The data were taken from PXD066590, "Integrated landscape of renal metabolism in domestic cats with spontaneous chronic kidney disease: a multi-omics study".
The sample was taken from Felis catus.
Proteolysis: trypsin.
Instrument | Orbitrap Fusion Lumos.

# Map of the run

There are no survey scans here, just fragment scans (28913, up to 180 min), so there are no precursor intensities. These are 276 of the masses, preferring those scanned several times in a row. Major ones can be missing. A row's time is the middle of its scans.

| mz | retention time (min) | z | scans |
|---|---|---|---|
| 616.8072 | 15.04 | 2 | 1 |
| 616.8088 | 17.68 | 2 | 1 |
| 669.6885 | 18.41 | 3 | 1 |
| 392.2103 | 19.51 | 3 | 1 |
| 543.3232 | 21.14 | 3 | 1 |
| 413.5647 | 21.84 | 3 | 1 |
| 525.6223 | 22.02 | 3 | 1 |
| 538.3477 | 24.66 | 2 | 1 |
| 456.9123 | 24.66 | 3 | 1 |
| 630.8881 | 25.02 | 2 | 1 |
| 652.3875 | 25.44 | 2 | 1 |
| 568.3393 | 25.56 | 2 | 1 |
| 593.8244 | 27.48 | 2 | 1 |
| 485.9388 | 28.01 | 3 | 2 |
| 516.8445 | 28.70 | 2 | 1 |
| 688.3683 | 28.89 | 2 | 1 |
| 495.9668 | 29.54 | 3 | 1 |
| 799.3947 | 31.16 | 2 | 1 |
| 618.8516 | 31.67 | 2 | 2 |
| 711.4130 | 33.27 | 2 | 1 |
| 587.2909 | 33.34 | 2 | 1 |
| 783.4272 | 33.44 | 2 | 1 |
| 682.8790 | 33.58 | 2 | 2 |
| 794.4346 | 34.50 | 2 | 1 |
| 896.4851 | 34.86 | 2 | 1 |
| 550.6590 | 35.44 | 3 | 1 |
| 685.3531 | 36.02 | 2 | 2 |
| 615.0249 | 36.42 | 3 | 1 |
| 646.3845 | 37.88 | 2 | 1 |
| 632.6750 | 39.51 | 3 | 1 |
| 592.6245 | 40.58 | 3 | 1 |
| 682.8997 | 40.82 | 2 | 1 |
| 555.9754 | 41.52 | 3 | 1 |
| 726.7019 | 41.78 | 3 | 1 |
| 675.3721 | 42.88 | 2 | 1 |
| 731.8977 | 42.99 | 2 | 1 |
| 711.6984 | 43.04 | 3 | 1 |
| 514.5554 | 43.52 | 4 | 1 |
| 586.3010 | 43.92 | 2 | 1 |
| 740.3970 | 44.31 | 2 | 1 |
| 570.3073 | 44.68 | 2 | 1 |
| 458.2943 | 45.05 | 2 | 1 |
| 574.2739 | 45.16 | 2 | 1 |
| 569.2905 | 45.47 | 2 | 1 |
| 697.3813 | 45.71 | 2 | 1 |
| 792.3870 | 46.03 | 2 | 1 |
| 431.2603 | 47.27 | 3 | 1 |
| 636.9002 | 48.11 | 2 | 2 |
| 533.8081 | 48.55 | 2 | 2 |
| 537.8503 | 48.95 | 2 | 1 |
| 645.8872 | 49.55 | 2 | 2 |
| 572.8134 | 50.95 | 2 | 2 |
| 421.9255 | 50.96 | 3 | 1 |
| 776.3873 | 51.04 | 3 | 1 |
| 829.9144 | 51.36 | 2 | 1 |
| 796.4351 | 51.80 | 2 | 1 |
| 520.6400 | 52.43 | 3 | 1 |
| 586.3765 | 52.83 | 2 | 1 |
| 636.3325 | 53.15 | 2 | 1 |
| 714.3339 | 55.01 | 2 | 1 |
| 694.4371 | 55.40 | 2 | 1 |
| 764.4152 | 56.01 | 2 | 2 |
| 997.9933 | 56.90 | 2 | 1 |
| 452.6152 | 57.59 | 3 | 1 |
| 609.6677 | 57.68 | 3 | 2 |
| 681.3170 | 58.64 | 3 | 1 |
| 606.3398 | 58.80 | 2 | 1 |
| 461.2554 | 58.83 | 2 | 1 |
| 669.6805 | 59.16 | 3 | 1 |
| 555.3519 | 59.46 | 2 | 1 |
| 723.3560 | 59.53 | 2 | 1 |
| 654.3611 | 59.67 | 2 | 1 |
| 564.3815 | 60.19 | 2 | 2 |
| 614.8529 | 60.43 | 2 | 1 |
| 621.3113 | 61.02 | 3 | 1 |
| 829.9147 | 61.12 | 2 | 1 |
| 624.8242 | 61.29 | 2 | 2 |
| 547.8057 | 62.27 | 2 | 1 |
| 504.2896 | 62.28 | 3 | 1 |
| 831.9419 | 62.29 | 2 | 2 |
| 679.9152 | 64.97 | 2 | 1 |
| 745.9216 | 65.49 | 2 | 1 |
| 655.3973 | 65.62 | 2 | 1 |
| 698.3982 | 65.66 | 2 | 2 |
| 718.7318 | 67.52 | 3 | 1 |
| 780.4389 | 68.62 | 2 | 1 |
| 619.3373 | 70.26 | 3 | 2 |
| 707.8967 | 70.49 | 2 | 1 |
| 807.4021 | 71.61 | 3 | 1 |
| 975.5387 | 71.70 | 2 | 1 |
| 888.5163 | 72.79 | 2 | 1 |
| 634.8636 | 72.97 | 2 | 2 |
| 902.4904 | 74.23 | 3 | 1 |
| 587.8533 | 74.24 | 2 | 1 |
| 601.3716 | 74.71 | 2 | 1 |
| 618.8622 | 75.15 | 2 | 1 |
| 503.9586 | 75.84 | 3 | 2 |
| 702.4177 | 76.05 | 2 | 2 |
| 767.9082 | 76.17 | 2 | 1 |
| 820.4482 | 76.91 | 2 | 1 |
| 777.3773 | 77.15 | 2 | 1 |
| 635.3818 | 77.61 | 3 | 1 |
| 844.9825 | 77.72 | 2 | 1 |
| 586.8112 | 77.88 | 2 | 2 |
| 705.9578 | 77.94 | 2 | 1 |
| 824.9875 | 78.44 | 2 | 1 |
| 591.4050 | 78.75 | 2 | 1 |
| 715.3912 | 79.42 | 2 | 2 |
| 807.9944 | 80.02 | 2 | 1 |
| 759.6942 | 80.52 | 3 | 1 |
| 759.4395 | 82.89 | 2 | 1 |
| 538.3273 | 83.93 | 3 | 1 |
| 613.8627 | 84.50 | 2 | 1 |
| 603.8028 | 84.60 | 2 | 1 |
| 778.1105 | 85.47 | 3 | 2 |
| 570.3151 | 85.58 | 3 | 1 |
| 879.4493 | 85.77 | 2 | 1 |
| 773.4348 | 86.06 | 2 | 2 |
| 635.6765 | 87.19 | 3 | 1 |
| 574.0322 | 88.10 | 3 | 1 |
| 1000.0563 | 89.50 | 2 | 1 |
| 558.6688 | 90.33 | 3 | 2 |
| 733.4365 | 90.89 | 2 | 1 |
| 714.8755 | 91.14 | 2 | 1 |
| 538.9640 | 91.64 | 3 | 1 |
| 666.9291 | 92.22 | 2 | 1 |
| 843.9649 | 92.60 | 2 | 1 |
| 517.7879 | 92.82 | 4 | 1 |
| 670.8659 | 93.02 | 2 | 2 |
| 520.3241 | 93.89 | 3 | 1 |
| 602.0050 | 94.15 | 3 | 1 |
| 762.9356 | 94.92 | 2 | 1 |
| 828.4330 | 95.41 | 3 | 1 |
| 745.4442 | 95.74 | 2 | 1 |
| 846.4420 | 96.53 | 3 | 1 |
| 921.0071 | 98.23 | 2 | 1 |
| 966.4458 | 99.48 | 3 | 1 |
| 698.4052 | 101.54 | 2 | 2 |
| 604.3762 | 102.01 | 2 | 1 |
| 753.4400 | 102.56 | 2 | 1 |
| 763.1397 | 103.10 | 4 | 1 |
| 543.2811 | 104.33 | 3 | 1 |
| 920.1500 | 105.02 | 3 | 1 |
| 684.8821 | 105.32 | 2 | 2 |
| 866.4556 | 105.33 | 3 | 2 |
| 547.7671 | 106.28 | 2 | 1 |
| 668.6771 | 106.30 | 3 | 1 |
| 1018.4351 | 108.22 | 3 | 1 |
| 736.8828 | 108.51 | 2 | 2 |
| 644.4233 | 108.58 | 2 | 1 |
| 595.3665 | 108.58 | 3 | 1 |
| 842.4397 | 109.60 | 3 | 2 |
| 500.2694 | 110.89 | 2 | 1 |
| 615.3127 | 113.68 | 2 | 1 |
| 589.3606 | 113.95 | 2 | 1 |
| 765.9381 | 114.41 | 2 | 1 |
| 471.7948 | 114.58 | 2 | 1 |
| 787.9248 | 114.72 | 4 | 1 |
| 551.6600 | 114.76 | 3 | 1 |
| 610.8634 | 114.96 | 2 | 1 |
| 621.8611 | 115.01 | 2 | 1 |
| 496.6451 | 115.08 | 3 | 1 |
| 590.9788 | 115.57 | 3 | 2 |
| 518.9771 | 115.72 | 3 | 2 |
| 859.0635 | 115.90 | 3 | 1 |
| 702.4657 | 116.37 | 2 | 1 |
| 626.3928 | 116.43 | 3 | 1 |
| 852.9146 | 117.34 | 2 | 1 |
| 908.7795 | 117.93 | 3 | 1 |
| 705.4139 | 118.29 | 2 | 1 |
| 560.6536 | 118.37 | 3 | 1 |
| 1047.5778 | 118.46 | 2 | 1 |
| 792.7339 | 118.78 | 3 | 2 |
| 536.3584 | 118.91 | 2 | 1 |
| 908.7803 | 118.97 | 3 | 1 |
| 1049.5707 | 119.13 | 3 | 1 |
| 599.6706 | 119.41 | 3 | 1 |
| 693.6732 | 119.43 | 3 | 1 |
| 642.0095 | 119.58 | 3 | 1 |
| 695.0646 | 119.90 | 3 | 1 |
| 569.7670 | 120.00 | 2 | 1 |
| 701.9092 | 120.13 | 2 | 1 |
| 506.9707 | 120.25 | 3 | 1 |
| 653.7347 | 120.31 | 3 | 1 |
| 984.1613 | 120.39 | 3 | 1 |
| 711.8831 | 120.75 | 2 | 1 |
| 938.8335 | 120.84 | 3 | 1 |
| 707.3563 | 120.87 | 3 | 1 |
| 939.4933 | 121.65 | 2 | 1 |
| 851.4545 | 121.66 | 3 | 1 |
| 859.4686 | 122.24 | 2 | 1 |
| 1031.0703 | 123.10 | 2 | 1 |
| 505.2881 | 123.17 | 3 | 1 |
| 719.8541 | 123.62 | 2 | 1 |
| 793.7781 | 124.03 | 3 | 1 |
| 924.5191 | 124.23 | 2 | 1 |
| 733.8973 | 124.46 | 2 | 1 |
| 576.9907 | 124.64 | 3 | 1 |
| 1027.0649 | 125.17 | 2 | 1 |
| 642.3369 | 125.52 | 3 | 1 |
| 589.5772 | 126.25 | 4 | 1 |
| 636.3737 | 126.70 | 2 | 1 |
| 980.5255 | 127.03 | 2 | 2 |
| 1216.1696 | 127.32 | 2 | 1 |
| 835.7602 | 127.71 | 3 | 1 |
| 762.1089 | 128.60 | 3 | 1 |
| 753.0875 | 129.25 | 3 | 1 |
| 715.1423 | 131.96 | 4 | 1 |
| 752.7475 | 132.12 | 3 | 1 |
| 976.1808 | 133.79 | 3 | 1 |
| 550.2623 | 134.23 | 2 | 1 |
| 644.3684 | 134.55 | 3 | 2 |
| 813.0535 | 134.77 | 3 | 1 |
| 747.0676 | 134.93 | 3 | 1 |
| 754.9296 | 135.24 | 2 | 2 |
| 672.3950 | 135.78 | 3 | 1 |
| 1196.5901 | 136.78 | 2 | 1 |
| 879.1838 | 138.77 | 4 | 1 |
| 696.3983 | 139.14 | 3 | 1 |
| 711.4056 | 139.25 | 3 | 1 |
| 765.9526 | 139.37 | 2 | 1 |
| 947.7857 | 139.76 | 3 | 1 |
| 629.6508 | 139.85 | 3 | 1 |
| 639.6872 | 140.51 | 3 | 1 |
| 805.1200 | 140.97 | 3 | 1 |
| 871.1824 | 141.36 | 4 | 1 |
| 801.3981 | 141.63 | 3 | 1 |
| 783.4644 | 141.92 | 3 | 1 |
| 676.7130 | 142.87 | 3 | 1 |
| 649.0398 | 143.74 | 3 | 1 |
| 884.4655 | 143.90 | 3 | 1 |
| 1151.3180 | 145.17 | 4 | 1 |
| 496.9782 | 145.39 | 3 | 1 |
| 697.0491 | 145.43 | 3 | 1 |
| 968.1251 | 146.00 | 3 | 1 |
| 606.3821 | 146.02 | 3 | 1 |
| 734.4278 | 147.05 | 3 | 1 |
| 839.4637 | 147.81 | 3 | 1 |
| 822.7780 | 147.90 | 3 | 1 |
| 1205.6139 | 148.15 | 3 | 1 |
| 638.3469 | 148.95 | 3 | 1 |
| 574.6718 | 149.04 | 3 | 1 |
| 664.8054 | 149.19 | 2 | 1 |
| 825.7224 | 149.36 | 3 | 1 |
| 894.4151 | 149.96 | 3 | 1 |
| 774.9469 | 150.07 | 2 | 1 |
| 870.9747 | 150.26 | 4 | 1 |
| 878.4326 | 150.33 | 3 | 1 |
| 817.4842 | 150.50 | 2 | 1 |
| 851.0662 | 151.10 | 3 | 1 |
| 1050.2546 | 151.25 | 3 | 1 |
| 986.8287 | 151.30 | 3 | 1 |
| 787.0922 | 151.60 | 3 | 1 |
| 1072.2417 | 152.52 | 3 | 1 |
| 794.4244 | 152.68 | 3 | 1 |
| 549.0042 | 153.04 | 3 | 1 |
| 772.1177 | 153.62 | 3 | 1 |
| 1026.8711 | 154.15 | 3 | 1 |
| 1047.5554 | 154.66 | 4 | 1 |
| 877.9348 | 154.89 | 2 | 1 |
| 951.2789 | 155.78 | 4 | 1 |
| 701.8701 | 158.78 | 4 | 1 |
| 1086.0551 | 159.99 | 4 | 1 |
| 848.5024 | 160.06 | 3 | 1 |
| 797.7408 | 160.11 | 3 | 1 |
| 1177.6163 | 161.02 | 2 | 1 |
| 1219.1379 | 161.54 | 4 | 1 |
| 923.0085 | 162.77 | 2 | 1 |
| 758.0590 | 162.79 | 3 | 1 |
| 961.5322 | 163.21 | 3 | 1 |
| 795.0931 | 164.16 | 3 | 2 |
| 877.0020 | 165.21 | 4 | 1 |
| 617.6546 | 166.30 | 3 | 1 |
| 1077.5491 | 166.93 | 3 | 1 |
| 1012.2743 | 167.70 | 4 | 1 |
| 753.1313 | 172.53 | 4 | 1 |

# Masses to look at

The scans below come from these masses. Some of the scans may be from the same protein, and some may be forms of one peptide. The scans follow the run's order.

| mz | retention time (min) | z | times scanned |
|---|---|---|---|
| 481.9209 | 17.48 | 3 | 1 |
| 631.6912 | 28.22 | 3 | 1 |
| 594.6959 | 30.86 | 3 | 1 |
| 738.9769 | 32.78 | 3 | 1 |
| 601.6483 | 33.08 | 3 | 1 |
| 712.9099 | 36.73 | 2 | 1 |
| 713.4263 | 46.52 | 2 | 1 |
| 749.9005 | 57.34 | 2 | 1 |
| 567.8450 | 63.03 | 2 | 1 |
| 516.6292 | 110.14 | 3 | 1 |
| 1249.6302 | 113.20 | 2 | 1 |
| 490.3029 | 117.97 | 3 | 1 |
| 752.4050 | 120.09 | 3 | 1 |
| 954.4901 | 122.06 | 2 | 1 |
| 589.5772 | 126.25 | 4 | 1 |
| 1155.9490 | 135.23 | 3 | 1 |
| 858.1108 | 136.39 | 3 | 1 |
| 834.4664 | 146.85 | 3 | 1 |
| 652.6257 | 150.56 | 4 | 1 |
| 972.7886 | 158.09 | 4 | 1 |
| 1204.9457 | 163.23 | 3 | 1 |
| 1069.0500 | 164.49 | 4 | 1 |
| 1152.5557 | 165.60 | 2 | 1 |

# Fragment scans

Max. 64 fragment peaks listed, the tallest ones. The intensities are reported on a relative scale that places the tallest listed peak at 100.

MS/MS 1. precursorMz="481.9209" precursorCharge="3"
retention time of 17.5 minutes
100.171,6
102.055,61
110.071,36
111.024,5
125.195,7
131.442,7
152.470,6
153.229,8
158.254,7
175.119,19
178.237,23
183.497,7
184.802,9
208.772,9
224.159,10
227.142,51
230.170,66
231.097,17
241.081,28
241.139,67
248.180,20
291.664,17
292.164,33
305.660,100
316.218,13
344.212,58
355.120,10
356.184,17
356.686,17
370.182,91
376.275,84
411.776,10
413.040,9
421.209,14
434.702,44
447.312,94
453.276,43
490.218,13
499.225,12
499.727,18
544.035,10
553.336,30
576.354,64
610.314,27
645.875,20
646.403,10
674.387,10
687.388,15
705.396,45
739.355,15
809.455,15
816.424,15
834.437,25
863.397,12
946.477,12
Likeliest peptide: [TMT6plex]-NHEEEEAK[TMT6plex]
Certainty: high, 99%
From: Proteasome subunit alpha type (PSMA4, A0ABI7XGJ2)
Assigned peaks: imm(E) at 102.055; imm(H) at 110.071; y2^2 at 224.159; intact tag at 230.170; b2^2 at 241.139; b3^2 at 305.660; a1 at 316.218; b1 at 344.212; b4^2 at 370.182; y1 at 376.275; b5^2 at 434.702; y2 at 447.312; a2 at 453.276; b6-H2O^2 at 490.218; b6^2 at 499.225; y3 at 576.354; b3 at 610.314; y4-H2O at 687.388; y4 at 705.396; b4 at 739.355; y5-H2O at 816.424; y5 at 834.437

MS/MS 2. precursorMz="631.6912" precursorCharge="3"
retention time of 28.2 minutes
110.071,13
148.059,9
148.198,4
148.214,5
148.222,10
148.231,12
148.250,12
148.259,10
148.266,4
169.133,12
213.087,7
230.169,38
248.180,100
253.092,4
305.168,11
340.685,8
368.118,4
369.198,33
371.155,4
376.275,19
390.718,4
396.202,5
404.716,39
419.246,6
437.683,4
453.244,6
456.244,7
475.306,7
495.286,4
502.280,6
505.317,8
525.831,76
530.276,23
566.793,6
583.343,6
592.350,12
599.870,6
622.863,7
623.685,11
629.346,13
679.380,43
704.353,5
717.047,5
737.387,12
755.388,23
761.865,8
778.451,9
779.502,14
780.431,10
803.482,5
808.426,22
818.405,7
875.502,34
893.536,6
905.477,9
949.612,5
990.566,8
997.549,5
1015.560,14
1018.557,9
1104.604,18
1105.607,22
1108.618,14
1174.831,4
Likeliest peptide: [TMT6plex]-QHNAGAPLPVSSEK[TMT6plex]
Certainty: high, 99%
From: Exocyst complex component Sec3 PIP2-binding N-terminal domain-containing protein (EXOC1, A0ABI7W1P4)
Assigned peaks: imm(H) at 110.071; intact tag at 230.169; b3^2 at 305.168; b4^2 at 340.685; b5^2 at 369.198; y1 at 376.275; b6-NH3^2 at 396.202; b6^2 at 404.716; b7^2 at 453.244; b2 at 495.286; y2 at 505.317; y3 at 592.350; y4 at 679.380; b5 at 737.387; y5 at 778.451; a6 at 780.431; b6 at 808.426; y6 at 875.502; b7 at 905.477; a8 at 990.566; b8 at 1018.557

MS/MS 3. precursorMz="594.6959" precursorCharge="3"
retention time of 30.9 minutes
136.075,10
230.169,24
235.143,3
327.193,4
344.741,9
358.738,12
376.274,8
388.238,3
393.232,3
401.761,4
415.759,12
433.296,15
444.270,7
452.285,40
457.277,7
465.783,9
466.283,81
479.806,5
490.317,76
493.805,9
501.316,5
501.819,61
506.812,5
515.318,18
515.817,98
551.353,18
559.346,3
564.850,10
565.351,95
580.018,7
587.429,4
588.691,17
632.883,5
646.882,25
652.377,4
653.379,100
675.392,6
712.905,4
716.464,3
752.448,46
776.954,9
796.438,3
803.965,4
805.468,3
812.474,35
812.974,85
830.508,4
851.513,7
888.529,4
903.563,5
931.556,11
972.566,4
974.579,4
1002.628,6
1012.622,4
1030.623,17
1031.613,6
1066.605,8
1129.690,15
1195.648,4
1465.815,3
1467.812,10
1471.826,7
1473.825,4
Likeliest peptide: [TMT6plex]-K[TMT6plex]EGGTVVYGGK[TMT6plex]
Certainty: high, 99%
From: aldehyde dehydrogenase (NAD(+)) (ALDH7A1, A0ABI7ZXA3)
Assigned peaks: imm(Y) at 136.075; intact tag at 230.169; y4^2 at 327.193; b2^2 at 358.738; y1 at 376.274; b4^2 at 415.759; y2 at 433.296; b5-H2O^2 at 457.277; b5^2 at 466.283; y3 at 490.317; b6-H2O^2 at 506.812; b6^2 at 515.817; b7^2 at 565.351; b1 at 587.429; prec-H2O^3 at 588.691; b8^2 at 646.882; y4 at 653.379; b9^2 at 675.392; b2 at 716.464; y5 at 752.448; b4 at 830.508; y6 at 851.513; a5 at 903.563; b5 at 931.556; a6 at 1002.628; b6-H2O at 1012.622; b6 at 1030.623; y9 at 1066.605; b7 at 1129.690; y10 at 1195.648

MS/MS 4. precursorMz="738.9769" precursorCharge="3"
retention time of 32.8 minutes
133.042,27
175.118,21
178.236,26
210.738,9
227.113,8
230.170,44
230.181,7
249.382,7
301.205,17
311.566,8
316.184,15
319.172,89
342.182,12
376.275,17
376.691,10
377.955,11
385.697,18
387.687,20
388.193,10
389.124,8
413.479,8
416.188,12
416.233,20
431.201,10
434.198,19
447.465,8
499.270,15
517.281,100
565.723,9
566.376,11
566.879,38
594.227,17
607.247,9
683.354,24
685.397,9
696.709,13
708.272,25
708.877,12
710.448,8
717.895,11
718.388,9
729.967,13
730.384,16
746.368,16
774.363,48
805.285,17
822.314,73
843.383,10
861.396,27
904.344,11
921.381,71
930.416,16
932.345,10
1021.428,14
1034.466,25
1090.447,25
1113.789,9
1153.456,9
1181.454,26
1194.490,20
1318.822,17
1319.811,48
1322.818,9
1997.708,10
Likeliest peptide: [TMT6plex]-GETPC[Carbamidomethyl]SC[Carbamidomethyl]C[Carbamidomethyl]IVNNC[Carbamidomethyl]N[Deamidated]GSR
Certainty: high, 99%
From: Carbohydrate kinase PfkB domain-containing protein (KHK, A0ABI7XFM4)
Assigned peaks: imm(C(cam)) at 133.042; y1 at 175.118; intact tag at 230.170; y3 at 319.172; int. NNC[Carbamidomethyl] at 389.124; y4-H2O at 416.188; b2 at 416.233; y4 at 434.198; b3-H2O at 499.270; b3 at 517.281; y5 at 594.227; y6 at 708.272; a5 at 746.368; b5 at 774.363; y7-NH3 at 805.285; y7 at 822.314; b6-H2O at 843.383; b6 at 861.396; y8 at 921.381; b7 at 1021.428; y9 at 1034.466; a8 at 1153.456; b8 at 1181.454; y10 at 1194.490

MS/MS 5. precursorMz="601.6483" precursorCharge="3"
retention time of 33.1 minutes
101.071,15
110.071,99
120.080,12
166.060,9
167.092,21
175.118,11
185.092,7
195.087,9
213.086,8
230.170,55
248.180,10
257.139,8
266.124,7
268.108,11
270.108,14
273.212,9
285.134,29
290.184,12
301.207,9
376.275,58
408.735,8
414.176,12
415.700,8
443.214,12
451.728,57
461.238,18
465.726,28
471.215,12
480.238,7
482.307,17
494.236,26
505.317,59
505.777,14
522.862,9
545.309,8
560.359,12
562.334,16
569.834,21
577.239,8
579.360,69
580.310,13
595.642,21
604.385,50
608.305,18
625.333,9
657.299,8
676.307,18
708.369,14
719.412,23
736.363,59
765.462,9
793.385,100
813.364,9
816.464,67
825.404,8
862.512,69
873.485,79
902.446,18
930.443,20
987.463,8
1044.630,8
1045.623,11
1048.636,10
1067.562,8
Likeliest peptide: [TMT6plex]-AC[Carbamidomethyl]FQGHGPDVEK[TMT6plex]
Certainty: high, 99%
From: Rho GTPase activating protein 17 (ARHGAP17, A0ABI7YBR3)
Assigned peaks: imm(Q) at 101.071; imm(H) at 110.071; imm(F) at 120.080; int. GH-CO at 167.092; int. PD-CO at 185.092; int. GH at 195.087; int. PD at 213.086; intact tag at 230.170; int. GPD at 270.108; a1 at 273.212; b1 at 301.207; y1 at 376.275; y5^2 at 408.735; b2 at 461.238; b6^2 at 465.726; b7^2 at 494.236; y2 at 505.317; y7^2 at 505.777; a3 at 580.310; prec-H2O^3 at 595.642; y3 at 604.385; b3 at 608.305; a4 at 708.369; y4 at 719.412; b4 at 736.363; b5 at 793.385; y5 at 816.464; y6 at 873.485; a6 at 902.446; b6 at 930.443; b7 at 987.463; y8 at 1067.562

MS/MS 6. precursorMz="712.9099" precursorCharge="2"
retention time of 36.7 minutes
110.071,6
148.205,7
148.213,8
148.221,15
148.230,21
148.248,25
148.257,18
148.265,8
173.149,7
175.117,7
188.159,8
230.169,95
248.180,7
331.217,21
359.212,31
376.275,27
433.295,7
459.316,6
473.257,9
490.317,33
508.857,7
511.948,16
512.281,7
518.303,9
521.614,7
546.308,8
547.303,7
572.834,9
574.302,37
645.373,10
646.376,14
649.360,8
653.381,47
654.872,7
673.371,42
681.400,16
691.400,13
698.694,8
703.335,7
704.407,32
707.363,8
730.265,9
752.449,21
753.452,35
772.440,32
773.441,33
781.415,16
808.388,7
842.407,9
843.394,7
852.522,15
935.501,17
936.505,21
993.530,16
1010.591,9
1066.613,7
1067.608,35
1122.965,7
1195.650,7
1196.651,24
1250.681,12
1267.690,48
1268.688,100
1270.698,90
Relative to scan 3, this peptide measures about 357.26 Da lighter. Shared peaks include scan 3's y1, y2, y3, y4, y5 and y9. Shifted by that mass: that scan's b2 to 359.212 (b1 here), b4 to 473.257 (b3 here), b5 to 574.302 (b4 here), b6 to 673.371 (b5 here), b7 to 772.440 (b6 here).
Likeliest peptide: [TMT6plex]-EGGTVVYGGK[TMT6plex]
Certainty: high, 99%
From: aldehyde dehydrogenase (NAD(+)) (ALDH7A1, A0ABI7ZXA3)
Assigned peaks: intact tag at 230.169; a1 at 331.217; b1 at 359.212; y1 at 376.275; y2 at 433.295; b3 at 473.257; y3 at 490.317; a4 at 546.308; b4 at 574.302; a5 at 645.373; y4 at 653.381; b5 at 673.371; y5 at 752.449; b6 at 772.440; b7 at 935.501; y9 at 1066.613

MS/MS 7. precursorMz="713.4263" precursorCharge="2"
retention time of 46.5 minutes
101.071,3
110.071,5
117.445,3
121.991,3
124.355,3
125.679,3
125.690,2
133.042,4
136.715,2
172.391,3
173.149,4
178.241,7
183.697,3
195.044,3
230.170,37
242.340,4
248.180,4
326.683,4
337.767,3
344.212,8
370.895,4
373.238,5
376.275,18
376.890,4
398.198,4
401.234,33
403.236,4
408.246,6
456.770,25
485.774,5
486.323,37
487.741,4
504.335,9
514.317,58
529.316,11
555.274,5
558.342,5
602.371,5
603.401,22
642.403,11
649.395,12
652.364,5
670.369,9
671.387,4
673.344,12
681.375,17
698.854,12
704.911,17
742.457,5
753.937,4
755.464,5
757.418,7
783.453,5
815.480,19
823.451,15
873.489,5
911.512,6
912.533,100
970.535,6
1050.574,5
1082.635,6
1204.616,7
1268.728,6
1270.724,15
Likeliest peptide: unknown

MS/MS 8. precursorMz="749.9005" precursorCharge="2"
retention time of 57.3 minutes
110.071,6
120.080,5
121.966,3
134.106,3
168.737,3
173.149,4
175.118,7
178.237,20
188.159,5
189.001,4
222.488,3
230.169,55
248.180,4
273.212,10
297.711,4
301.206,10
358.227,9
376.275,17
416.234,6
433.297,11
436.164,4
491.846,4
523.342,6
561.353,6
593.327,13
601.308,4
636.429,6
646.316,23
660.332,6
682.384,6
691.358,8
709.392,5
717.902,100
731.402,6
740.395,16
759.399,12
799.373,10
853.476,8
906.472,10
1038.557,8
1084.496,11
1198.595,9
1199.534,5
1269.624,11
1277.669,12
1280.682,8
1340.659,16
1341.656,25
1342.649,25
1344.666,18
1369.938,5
Likeliest peptide: [TMT6plex]-AC[Carbamidomethyl]GQIFC[Carbamidomethyl]GK[TMT6plex]
Certainty: high, 99%
From: Hepatocyte growth factor-regulated tyrosine kinase substrate (HGS, A0ABI7ZP91)
Assigned peaks: imm(F) at 120.080; intact tag at 230.169; a1 at 273.212; b1 at 301.206; y1 at 376.275; y2 at 433.297; y3 at 593.327; b4 at 646.316; a5 at 731.402; y4 at 740.395; b5 at 759.399; y5 at 853.476; b6 at 906.472; y7 at 1038.557; y8 at 1198.595

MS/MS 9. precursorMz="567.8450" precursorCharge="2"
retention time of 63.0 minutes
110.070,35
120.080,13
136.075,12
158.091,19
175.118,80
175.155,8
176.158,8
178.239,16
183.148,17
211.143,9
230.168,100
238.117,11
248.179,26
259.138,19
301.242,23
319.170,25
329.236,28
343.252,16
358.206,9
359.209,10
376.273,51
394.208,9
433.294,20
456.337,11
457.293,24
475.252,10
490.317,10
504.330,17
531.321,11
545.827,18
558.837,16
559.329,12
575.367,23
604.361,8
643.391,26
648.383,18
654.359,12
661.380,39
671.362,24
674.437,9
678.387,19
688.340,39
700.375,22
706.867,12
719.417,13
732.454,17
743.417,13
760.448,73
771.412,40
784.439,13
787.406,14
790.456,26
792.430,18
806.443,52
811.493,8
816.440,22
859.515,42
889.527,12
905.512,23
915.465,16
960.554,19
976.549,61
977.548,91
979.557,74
Likeliest peptide: [TMT6plex]-VQFGVVTR
Certainty: high, 99%
From: Hepatocyte growth factor-regulated tyrosine kinase substrate (HGS, A0ABI7ZP91)
Assigned peaks: imm(F) at 120.080; y1-NH3 at 158.091; y1 at 175.118; intact tag at 230.168; y2-NH3 at 259.138; a1 at 301.242; b1 at 329.236; y3-NH3 at 358.206; b2 at 457.293; y5 at 531.321; prec-H2O^2 at 558.837; prec-NH3^2 at 559.329; b3 at 604.361; b4 at 661.380; y6 at 678.387; a5 at 732.454; b5-NH3 at 743.417; b5 at 760.448; y7 at 806.443; b6 at 859.515; b7 at 960.554
Another precursor seems to contribute: [TMT6plex]-GGSQEVQLVAAGK[TMT6plex] (3+, m/z 568.00): y1 at 376.273; y2 at 433.294; y3 at 504.330; y4 at 575.367; y5 at 674.437; b5 at 688.340; b6 at 787.406; b7 at 915.465

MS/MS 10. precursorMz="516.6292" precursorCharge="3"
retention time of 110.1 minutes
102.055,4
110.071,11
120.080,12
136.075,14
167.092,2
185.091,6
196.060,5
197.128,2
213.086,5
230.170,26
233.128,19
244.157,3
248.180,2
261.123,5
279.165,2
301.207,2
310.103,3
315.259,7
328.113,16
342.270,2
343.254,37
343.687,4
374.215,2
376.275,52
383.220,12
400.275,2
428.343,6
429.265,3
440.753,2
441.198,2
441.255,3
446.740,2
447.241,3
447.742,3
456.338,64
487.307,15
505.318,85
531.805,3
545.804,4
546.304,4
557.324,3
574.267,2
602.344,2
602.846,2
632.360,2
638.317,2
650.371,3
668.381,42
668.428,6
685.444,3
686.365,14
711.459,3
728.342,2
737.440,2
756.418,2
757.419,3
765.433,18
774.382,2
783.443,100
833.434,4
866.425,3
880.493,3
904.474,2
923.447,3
Likeliest peptide: [TMT6plex]-LLPDDPYEK[TMT6plex]
Certainty: high, 99%
From: Glutathione-dependent dehydroascorbate reductase (GSTO1, A0ABI7VZB1)
Assigned peaks: imm(E) at 102.055; imm(Y) at 136.075; int. PD-CO at 185.091; int. PD at 213.086; intact tag at 230.170; int. PY-CO at 233.128; y2-H2O^2 at 244.157; int. PY at 261.123; a1 at 315.259; int. PDD at 328.113; b1 at 343.254; y4-H2O^2 at 374.215; y1 at 376.275; y4^2 at 383.220; a2 at 428.343; int. LPDD at 441.198; b2 at 456.338; y2-H2O at 487.307; y2 at 505.318; y3-H2O at 650.371; y3 at 668.381; y4 at 765.433; b5 at 783.443; b6 at 880.493

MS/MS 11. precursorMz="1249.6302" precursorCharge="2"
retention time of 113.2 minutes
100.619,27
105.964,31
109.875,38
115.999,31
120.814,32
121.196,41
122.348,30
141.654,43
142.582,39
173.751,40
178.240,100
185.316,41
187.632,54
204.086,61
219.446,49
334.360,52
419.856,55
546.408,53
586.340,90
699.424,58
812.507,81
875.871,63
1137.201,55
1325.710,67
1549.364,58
Likeliest peptide: [TMT6plex]-NIELIC[Carbamidomethyl]QENEGENNPVLQR
Certainty: low, 60%
Also possible: another sequence or form [low, 40%]
From: End-binding protein 1 (MAPRE1, A0ABI7ZAR0), if the peptide is right
Assigned peaks: b3 at 586.340; b4 at 699.424; b5 at 812.507

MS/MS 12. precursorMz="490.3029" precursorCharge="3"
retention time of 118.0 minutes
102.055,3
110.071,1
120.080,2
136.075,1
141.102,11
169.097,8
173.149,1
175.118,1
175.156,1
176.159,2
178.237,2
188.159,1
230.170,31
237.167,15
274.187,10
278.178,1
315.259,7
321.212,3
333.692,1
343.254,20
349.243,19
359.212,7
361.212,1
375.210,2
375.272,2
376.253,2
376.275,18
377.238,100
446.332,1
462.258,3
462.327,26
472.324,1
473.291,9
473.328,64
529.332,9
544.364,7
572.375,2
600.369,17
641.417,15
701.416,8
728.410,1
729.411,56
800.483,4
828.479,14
Likeliest peptide: [TMT6plex]-IWAEVPAPK[TMT6plex]
Certainty: high, 99%
From: aldehyde dehydrogenase (NAD(+)) (ALDH7A1, A0ABI7ZXA3)
Assigned peaks: imm(E) at 102.055; int. PA-CO at 141.102; int. PA at 169.097; intact tag at 230.170; y2^2 at 237.167; a1 at 315.259; y4^2 at 321.212; b1 at 343.254; y1 at 376.275; y2 at 473.328; b2 at 529.332; y3 at 544.364; a3 at 572.375; b3 at 600.369; y4 at 641.417; a4 at 701.416; b4 at 729.411; a5 at 800.483; b5 at 828.479

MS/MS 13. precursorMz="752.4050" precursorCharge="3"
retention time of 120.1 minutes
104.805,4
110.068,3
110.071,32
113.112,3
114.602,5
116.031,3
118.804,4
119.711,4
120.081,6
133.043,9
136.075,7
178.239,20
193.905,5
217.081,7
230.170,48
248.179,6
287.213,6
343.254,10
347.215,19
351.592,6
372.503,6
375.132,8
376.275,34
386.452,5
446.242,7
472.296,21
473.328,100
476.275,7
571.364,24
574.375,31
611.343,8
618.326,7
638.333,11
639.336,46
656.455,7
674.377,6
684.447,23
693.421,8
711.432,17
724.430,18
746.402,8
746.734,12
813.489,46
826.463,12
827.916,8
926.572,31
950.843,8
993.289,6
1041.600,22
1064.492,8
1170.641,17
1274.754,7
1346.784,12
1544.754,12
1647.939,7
Likeliest peptide: [TMT6plex]-LEVLELN[Deamidated]EC[Carbamidomethyl]VDHTPK[TMT6plex]
Certainty: high, 99%
From: Glutathione-dependent dehydroascorbate reductase (GSTO1, A0ABI7VZB1)
Assigned peaks: imm(H) at 110.071; imm(C(cam)) at 133.043; intact tag at 230.170; b1 at 343.254; y4-H2O^2 at 347.215; int. C[Carbamidomethyl]VD at 375.132; y1 at 376.275; b2 at 472.296; y2 at 473.328; b3 at 571.364; y3 at 574.375; a4 at 656.455; b4 at 684.447; y4-H2O at 693.421; y4 at 711.432; prec-H2O^3 at 746.402; prec-NH3^3 at 746.734; b5 at 813.489; y5 at 826.463; b6 at 926.572; b7 at 1041.600; b8 at 1170.641; b11 at 1544.754

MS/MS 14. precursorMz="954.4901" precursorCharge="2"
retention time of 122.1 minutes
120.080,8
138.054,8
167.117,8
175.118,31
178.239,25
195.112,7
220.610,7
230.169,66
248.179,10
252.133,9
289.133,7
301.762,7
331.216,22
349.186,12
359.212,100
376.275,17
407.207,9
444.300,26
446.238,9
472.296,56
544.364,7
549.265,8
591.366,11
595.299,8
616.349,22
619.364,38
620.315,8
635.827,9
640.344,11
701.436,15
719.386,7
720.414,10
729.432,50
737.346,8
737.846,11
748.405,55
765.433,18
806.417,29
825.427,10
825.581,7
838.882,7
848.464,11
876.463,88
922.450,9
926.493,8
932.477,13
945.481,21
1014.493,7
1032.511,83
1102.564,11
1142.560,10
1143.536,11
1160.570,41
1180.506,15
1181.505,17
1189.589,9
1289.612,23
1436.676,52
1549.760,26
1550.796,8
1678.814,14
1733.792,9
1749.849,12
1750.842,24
Likeliest peptide: [TMT6plex]-EIFEQPESVVNTMR
Certainty: high, 99%
From: glutamine--fructose-6-phosphate transaminase (isomerizing) (GFPT1, A0ABI7ZBA2)
Assigned peaks: imm(F) at 120.080; y1 at 175.118; intact tag at 230.169; y2-NH3 at 289.133; a1 at 331.216; b1 at 359.212; y3 at 407.207; a2 at 444.300; b2 at 472.296; a3 at 591.366; b3 at 619.364; y5 at 620.315; y6 at 719.386; a4 at 720.414; b4 at 748.405; y7 at 806.417; a5 at 848.464; b5 at 876.463; prec-H2O^2 at 945.481; y9-H2O at 1014.493; y9 at 1032.511; b7 at 1102.564; y10-H2O at 1142.560; y10-NH3 at 1143.536; y10 at 1160.570; b8 at 1189.589; y11 at 1289.612; y12 at 1436.676; y13 at 1549.760

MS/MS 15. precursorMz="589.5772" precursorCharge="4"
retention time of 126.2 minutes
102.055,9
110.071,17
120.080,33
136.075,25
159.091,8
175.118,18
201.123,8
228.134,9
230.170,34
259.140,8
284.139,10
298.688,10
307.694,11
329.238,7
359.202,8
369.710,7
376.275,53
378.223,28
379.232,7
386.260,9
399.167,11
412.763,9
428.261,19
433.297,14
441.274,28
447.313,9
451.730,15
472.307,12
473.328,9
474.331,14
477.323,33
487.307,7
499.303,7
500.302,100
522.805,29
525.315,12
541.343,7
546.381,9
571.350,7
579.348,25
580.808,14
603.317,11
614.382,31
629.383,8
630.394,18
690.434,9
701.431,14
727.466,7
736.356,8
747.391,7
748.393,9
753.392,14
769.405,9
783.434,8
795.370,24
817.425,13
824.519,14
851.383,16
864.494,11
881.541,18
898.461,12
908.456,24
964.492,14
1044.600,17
Likeliest peptide: [TMT6plex]-VGNPWDSNVLYGPLHTK[TMT6plex]
Certainty: high, 99%
From: aldehyde dehydrogenase (NAD(+)) (ALDH7A1, A0ABI7ZXA3)
Assigned peaks: imm(H) at 110.071; imm(Y) at 136.075; imm(W) at 159.091; intact tag at 230.170; int. PW at 284.139; y3-H2O^2 at 298.688; y3^2 at 307.694; b1 at 329.238; y1 at 376.275; b2 at 386.260; int. PWD at 399.167; y5^2 at 412.763; y6^2 at 441.274; a3 at 472.307; y2 at 477.323; b3 at 500.302; y7^2 at 522.805; y8^2 at 579.348; y3 at 614.382; y4 at 727.466; b5 at 783.434; y5 at 824.519; y6 at 881.541; b6 at 898.461; y7 at 1044.600

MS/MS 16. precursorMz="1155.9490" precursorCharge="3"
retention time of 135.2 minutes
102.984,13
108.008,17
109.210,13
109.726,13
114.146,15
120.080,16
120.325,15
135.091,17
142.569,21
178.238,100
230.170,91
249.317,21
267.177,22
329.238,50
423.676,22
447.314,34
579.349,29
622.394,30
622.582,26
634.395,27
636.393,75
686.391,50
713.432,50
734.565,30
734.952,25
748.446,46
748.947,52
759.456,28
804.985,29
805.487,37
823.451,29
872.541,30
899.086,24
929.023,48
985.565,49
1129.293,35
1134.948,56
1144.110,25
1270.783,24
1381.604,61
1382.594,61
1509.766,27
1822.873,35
Likeliest peptide: [TMT6plex]-VLEDNK[TMT6plex]LPGAIC[Carbamidomethyl]SLTC[Carbamidomethyl]GGADIGTAM[Oxidation]AK[TMT6plex]
Certainty: fairly high, 90%
From: aldehyde dehydrogenase (NAD(+)) (ALDH7A1, A0ABI7ZXA3)
Assigned peaks: intact tag at 230.170; b1 at 329.238; y2 at 447.314; b6^2 at 579.349; b4 at 686.391; b10^2 at 748.446; b10^2 13C at 748.947; y6-CH4SO at 759.456; b11^2 at 804.985; b11^2 13C at 805.487; y6 at 823.451; y7-CH4SO at 872.541; b17^2 at 1144.110; b7 at 1270.783

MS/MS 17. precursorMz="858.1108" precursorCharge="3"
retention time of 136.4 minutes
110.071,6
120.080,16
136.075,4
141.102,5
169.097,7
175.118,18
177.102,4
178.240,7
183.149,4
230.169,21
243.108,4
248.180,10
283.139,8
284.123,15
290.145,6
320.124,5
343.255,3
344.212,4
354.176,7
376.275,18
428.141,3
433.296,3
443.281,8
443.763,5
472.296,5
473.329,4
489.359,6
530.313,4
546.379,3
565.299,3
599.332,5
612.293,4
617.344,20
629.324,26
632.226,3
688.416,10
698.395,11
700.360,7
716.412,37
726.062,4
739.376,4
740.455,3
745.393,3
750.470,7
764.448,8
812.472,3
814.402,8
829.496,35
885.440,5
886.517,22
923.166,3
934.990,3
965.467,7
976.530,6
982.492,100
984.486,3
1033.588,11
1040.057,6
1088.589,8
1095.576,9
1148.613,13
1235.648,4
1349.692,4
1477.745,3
Likeliest peptide: [TMT6plex]-NVSSVLGFDSNQLPANAPIEDR
Certainty: high, 99%
From: [Pyruvate dehydrogenase [acetyl-transferring]]-phosphatase 1, mitochondrial (PDP1, A0ABI7ZAV3)
Assigned peaks: imm(F) at 120.080; int. PA-CO at 141.102; int. PA at 169.097; y1 at 175.118; intact tag at 230.169; int. NQ at 243.108; int. PAN at 283.139; y2 at 290.145; int. GFD at 320.124; b1 at 344.212; int. PANA at 354.176; b2 at 443.281; b3 at 530.313; b4-H2O at 599.332; y5-NH3 at 612.293; b4 at 617.344; y5 at 629.324; a5 at 688.416; b5-H2O at 698.395; y6 at 700.360; b5 at 716.412; b6-NH3 at 812.472; y7 at 814.402; b6 at 829.496; y8 at 885.440; b7 at 886.517; y9-NH3 at 965.467; y9 at 982.492; b8 at 1033.588; y10 at 1095.576; b9 at 1148.613; b10 at 1235.648; b11 at 1349.692; b12 at 1477.745

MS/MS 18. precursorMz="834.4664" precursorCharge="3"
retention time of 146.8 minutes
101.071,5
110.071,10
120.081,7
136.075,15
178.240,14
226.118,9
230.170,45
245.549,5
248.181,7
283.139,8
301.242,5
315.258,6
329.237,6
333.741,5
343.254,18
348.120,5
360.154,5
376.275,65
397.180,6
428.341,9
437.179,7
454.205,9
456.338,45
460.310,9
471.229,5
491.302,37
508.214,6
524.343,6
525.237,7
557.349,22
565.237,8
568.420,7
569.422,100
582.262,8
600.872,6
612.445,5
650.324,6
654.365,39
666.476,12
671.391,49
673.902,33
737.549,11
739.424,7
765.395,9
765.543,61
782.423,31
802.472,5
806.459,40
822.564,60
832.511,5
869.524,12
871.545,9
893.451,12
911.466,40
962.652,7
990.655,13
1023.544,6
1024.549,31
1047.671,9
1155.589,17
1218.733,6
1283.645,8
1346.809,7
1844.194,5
Likeliest peptide: [TMT6plex]-LILPVGPAGGNQMLEQYDK[TMT6plex]
Certainty: high, 99%
From: Protein-L-isoaspartate(D-aspartate) O-methyltransferase (PCMT1, A0ABI7XJ35)
Assigned peaks: imm(Q) at 101.071; imm(Y) at 136.075; int. GPA at 226.118; intact tag at 230.170; int. GPAG at 283.139; a1 at 315.258; b1 at 343.254; y1 at 376.275; int. PAGGN at 397.180; a2 at 428.341; b2 at 456.338; y2 at 491.302; int. PAGGNQ at 525.237; b3 at 569.422; y3 at 654.365; b4 at 666.476; a5 at 737.549; y4-NH3 at 765.395; b5 at 765.543; y4 at 782.423; b6 at 822.564; y5-H2O at 893.451; y5 at 911.466; b8 at 990.655; y6 at 1024.549; b9 at 1047.671; y7 at 1155.589; b11 at 1218.733; y8 at 1283.645; b12 at 1346.809

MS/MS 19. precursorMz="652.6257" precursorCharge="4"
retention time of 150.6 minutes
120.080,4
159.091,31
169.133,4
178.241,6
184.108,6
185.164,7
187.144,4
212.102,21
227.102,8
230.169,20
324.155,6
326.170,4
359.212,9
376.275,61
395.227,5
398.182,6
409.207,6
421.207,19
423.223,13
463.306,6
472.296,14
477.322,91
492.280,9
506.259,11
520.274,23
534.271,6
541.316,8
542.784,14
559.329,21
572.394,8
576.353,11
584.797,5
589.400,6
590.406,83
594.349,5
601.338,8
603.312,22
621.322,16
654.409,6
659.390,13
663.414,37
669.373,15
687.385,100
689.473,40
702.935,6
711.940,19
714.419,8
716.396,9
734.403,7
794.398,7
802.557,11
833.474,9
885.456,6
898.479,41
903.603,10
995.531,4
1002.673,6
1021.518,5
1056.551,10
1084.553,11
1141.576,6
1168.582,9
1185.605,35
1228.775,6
Likeliest peptide: [TMT6plex]-EISQPNWTPPPEVTLVLTK[TMT6plex]
Certainty: high, 99%
From: Protein disulfide-isomerase (PDIA4, A0ABI8A4T8)
Assigned peaks: imm(W) at 159.091; int. PN-CO at 184.108; int. PN at 212.102; int. PE at 227.102; intact tag at 230.169; int. PPE at 324.155; int. PEV at 326.170; b1 at 359.212; y1 at 376.275; int. PNW at 398.182; int. PPPE at 421.207; int. PPEV at 423.223; b2 at 472.296; y2 at 477.322; int. PPPEV at 520.274; b3-H2O at 541.316; b3 at 559.329; y3-H2O at 572.394; y3 at 590.406; int. PPPEVT at 621.322; y10-H2O^2 at 654.409; a4 at 659.390; y10^2 at 663.414; b4-H2O at 669.373; b4 at 687.385; y4 at 689.473; y11-H2O^2 at 702.935; y11^2 at 711.940; y5 at 802.557; b6 at 898.479; y6 at 903.603; y7 at 1002.673; b7 at 1084.553; b8-NH3 at 1168.582; b8 at 1185.605; y9 at 1228.775

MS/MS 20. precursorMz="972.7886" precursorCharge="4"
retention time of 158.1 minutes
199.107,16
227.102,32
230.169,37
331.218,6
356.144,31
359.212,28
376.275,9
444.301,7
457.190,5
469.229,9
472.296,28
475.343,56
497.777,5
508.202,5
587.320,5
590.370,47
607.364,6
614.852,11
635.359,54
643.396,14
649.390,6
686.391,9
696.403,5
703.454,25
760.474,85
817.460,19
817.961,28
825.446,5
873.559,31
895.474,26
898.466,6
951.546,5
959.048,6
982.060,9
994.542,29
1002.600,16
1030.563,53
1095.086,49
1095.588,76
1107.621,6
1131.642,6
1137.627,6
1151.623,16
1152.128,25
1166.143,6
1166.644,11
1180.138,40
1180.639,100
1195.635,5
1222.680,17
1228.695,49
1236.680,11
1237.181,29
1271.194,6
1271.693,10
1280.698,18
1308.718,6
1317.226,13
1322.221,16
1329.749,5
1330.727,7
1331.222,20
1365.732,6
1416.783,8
Likeliest peptide: [TMT6plex]-EIYPYVIQELRPTLN[Deamidated]ELGISTPEELGLDK[TMT6plex]V
Certainty: fairly high, 90%
Also possible: [TMT6plex]-EIYPYVIQ[Deamidated]ELRPTLNELGISTPEELGLDK[TMT6plex]V [very low, 10%]
From: Cytochrome c oxidase subunit 5A, mitochondrial (COX5A, A0ABI7ZZN3)
Assigned peaks for the first candidate: int. PT at 199.107; int. PE at 227.102; intact tag at 230.169; a1 at 331.218; int. PEE at 356.144; b1 at 359.212; a2 at 444.301; int. TPEE at 457.190; int. PEEL at 469.229; b2 at 472.296; y2 at 475.343; y3 at 590.370; a3 at 607.364; y9^2 at 614.852; b3 at 635.359; int. GLDK[TMT6plex] at 643.396; y4 at 703.454; y5 at 760.474; b11^2 at 817.460; b11^2 13C at 817.961; y6 at 873.559; b5 at 895.474; b6 at 994.542; y7 at 1002.600; b15^2 at 1030.563; b16^2 at 1095.086; b16^2 13C at 1095.588; b7 at 1107.621; y8 at 1131.642; b17^2 at 1151.623; b17^2 13C at 1152.128; b18^2 at 1180.138; b18^2 13C at 1180.639; y9 at 1228.695; b19^2 at 1236.680; b19^2 13C at 1237.181; b20-H2O^2 at 1271.194; b20-NH3^2 at 1271.693; y10 at 1329.749; b21^2 at 1330.727; b21^2 13C at 1331.222; y11 at 1416.783

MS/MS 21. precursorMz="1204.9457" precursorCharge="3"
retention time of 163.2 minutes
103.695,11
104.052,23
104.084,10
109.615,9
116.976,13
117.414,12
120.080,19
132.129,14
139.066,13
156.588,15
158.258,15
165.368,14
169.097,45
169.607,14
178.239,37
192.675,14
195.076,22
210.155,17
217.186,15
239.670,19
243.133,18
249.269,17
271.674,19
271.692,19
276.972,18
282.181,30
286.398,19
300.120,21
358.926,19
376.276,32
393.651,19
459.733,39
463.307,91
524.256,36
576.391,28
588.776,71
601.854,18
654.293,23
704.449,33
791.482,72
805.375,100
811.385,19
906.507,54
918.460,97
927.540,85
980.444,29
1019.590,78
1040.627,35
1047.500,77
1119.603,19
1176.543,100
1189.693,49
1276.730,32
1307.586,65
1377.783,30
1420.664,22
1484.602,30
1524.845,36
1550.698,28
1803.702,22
Likeliest peptide: [TMT6plex]-TTDEELEEMLESGNPAIFTSGIIDSQISK[TMT6plex]
Certainty: high, 99%
From: t-SNARE coiled-coil homology domain-containing protein (STX3, A0ABI8AQ71)
Assigned peaks: imm(M) at 104.052; imm(F) at 120.080; int. PA at 169.097; int. EL at 243.133; int. PAI at 282.181; y1 at 376.276; y2 at 463.307; y3 at 576.391; y4 at 704.449; y5 at 791.482; b5 at 805.375; y6 at 906.507; b6 at 918.460; y7 at 1019.590; b7 at 1047.500; b8 at 1176.543; y9 at 1189.693; y10 at 1276.730; b9 at 1307.586; y11 at 1377.783; b10 at 1420.664; y12 at 1524.845

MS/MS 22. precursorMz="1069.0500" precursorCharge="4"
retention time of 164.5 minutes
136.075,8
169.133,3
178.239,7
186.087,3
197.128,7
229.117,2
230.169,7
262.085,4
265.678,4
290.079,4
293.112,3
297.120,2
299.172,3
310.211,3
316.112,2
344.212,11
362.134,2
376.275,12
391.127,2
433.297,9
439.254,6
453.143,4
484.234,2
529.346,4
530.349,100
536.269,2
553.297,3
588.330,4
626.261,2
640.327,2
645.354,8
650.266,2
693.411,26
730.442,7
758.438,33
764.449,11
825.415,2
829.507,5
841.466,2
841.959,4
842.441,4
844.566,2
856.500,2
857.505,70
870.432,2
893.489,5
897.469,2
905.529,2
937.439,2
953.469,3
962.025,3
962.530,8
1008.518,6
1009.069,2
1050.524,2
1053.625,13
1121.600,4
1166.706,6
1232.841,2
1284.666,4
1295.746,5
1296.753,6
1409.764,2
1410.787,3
Likeliest peptide: [TMT6plex]-NPFGLVPVLENSQGQLIYESAITC[Carbamidomethyl]EYLDEAYPGK[TMT6plex]
Certainty: high, 99%
From: Glutathione-dependent dehydroascorbate reductase (GSTO1, A0ABI7VZB1)
Assigned peaks: imm(Y) at 136.075; int. VP-CO at 169.133; int. QG at 186.087; int. VP at 197.128; int. LD at 229.117; intact tag at 230.169; int. TC[Carbamidomethyl] at 262.085; y3^2 at 265.678; int. C[Carbamidomethyl]E at 290.079; int. YE at 293.112; int. GQL at 299.172; int. LVP at 310.211; int. DEA at 316.112; b1 at 344.212; y1 at 376.275; int. TC[Carbamidomethyl]E at 391.127; y2 at 433.297; int. PVLE at 439.254; int. C[Carbamidomethyl]EY at 453.143; y3 at 530.349; int. PVLEN at 553.297; b3 at 588.330; int. PVLENS at 640.327; b4 at 645.354; y4 at 693.411; a5 at 730.442; b5 at 758.438; y5 at 764.449; a6 at 829.507; b6 at 857.505; y6 at 893.489; y7 at 1008.518; b8 at 1053.625; y8 at 1121.600; b9 at 1166.706; y9 at 1284.666; b10 at 1295.746; b10 13C at 1296.753

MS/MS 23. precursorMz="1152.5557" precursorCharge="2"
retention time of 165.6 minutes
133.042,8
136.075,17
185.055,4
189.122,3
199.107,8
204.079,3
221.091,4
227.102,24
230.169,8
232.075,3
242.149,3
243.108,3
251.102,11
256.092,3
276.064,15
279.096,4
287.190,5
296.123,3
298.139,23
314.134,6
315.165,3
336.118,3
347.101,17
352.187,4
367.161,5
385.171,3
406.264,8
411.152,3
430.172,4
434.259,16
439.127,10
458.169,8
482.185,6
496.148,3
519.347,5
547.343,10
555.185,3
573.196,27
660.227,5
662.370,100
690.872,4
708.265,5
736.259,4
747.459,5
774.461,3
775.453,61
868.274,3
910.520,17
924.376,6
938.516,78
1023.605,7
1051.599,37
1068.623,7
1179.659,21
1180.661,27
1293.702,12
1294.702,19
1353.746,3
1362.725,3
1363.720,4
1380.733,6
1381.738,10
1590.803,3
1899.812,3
Likeliest peptide: [TMT6plex]-GFLDLYLQNSPEAC[Carbamidomethyl]DYGL
Certainty: high, 99%
From: Glutathione-dependent dehydroascorbate reductase (GSTO1, A0ABI7VZB1)
Assigned peaks: imm(C(cam)) at 133.042; imm(Y) at 136.075; y2 at 189.122; int. PE-CO at 199.107; int. AC[Carbamidomethyl]-CO at 204.079; int. YG at 221.091; int. PE at 227.102; intact tag at 230.169; int. AC[Carbamidomethyl] at 232.075; int. LQ at 242.149; int. QN at 243.108; int. DY-CO at 251.102; int. C[Carbamidomethyl]D at 276.064; int. DY at 279.096; b1 at 287.190; int. SPE-H2O at 296.123; int. PEA at 298.139; int. SPE at 314.134; int. DYG at 336.118; int. AC[Carbamidomethyl]D at 347.101; y3 at 352.187; int. SPEA at 385.171; a2 at 406.264; b2 at 434.259; int. C[Carbamidomethyl]DY at 439.127; int. PEAC[Carbamidomethyl] at 458.169; int. C[Carbamidomethyl]DYG at 496.148; a3 at 519.347; b3 at 547.343; int. PEAC[Carbamidomethyl]D at 573.196; b4 at 662.370; int. PEAC[Carbamidomethyl]DY at 736.259; a5 at 747.459; b5 at 775.453; a6 at 910.520; y8 at 924.376; b6 at 938.516; a7 at 1023.605; b7 at 1051.599; b8 at 1179.659; b8 13C at 1180.661; b9 at 1293.702; b9 13C at 1294.702; b10-H2O at 1362.725; b10-H2O 13C at 1363.720; b10 at 1380.733

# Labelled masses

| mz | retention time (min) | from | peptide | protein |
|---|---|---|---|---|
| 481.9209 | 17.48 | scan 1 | [TMT6plex]-NHEEEEAK[TMT6plex] | PSMA4 |
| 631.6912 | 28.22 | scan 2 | [TMT6plex]-QHNAGAPLPVSSEK[TMT6plex] | EXOC1 |
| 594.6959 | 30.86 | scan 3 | [TMT6plex]-K[TMT6plex]EGGTVVYGGK[TMT6plex] | ALDH7A1 |
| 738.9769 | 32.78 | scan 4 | [TMT6plex]-GETPC[Carbamidomethyl]SC[Carbamidomethyl]C[Carbamidomethyl]IVNNC[Carbamidomethyl]N[Deamidated]GSR | KHK |
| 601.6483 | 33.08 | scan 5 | [TMT6plex]-AC[Carbamidomethyl]FQGHGPDVEK[TMT6plex] | ARHGAP17 |
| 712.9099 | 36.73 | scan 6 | [TMT6plex]-EGGTVVYGGK[TMT6plex] | ALDH7A1 |
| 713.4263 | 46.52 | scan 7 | unassigned | - |
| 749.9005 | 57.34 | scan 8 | [TMT6plex]-AC[Carbamidomethyl]GQIFC[Carbamidomethyl]GK[TMT6plex] | HGS |
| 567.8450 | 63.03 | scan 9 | [TMT6plex]-VQFGVVTR | HGS |
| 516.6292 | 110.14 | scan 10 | [TMT6plex]-LLPDDPYEK[TMT6plex] | GSTO1 |
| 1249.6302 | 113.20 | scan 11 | [TMT6plex]-NIELIC[Carbamidomethyl]QENEGENNPVLQR (uncertain) | MAPRE1, if the peptide is right |
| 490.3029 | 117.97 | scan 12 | [TMT6plex]-IWAEVPAPK[TMT6plex] | ALDH7A1 |
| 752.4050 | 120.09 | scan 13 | [TMT6plex]-LEVLELN[Deamidated]EC[Carbamidomethyl]VDHTPK[TMT6plex] | GSTO1 |
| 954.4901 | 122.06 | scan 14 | [TMT6plex]-EIFEQPESVVNTMR | GFPT1 |
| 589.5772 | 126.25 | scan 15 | [TMT6plex]-VGNPWDSNVLYGPLHTK[TMT6plex] | ALDH7A1 |
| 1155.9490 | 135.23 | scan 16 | [TMT6plex]-VLEDNK[TMT6plex]LPGAIC[Carbamidomethyl]SLTC[Carbamidomethyl]GGADIGTAM[Oxidation]AK[TMT6plex] | ALDH7A1 |
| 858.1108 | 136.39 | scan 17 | [TMT6plex]-NVSSVLGFDSNQLPANAPIEDR | PDP1 |
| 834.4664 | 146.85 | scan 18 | [TMT6plex]-LILPVGPAGGNQMLEQYDK[TMT6plex] | PCMT1 |
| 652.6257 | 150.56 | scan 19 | [TMT6plex]-EISQPNWTPPPEVTLVLTK[TMT6plex] | PDIA4 |
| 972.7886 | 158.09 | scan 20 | [TMT6plex]-EIYPYVIQELRPTLN[Deamidated]ELGISTPEELGLDK[TMT6plex]V (site uncertain) | COX5A |
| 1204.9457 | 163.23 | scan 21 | [TMT6plex]-TTDEELEEMLESGNPAIFTSGIIDSQISK[TMT6plex] | STX3 |
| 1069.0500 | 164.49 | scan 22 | [TMT6plex]-NPFGLVPVLENSQGQLIYESAITC[Carbamidomethyl]EYLDEAYPGK[TMT6plex] | GSTO1 |
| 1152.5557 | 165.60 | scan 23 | [TMT6plex]-GFLDLYLQNSPEAC[Carbamidomethyl]DYGL | GSTO1 |

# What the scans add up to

- Scans 3, 6, 12, 15 and 16: 5 peptides of aldehyde dehydrogenase (NAD(+)) (ALDH7A1, A0ABI7ZXA3). These scans cover residues 176-184, 312-338, 434-450 and 465-475 of its 614 residues.
- Scans 8 and 9: 2 peptides of Hepatocyte growth factor-regulated tyrosine kinase substrate (HGS, A0ABI7ZP91). These scans cover residues 171-178 and 184-192 of its 805 residues.
- Scans 10, 13, 22 and 23: 4 peptides of Glutathione-dependent dehydroascorbate reductase (GSTO1, A0ABI7VZB1). These scans cover residues 142-175, 177-185, 259-273 and 299-316 of its 316 residues.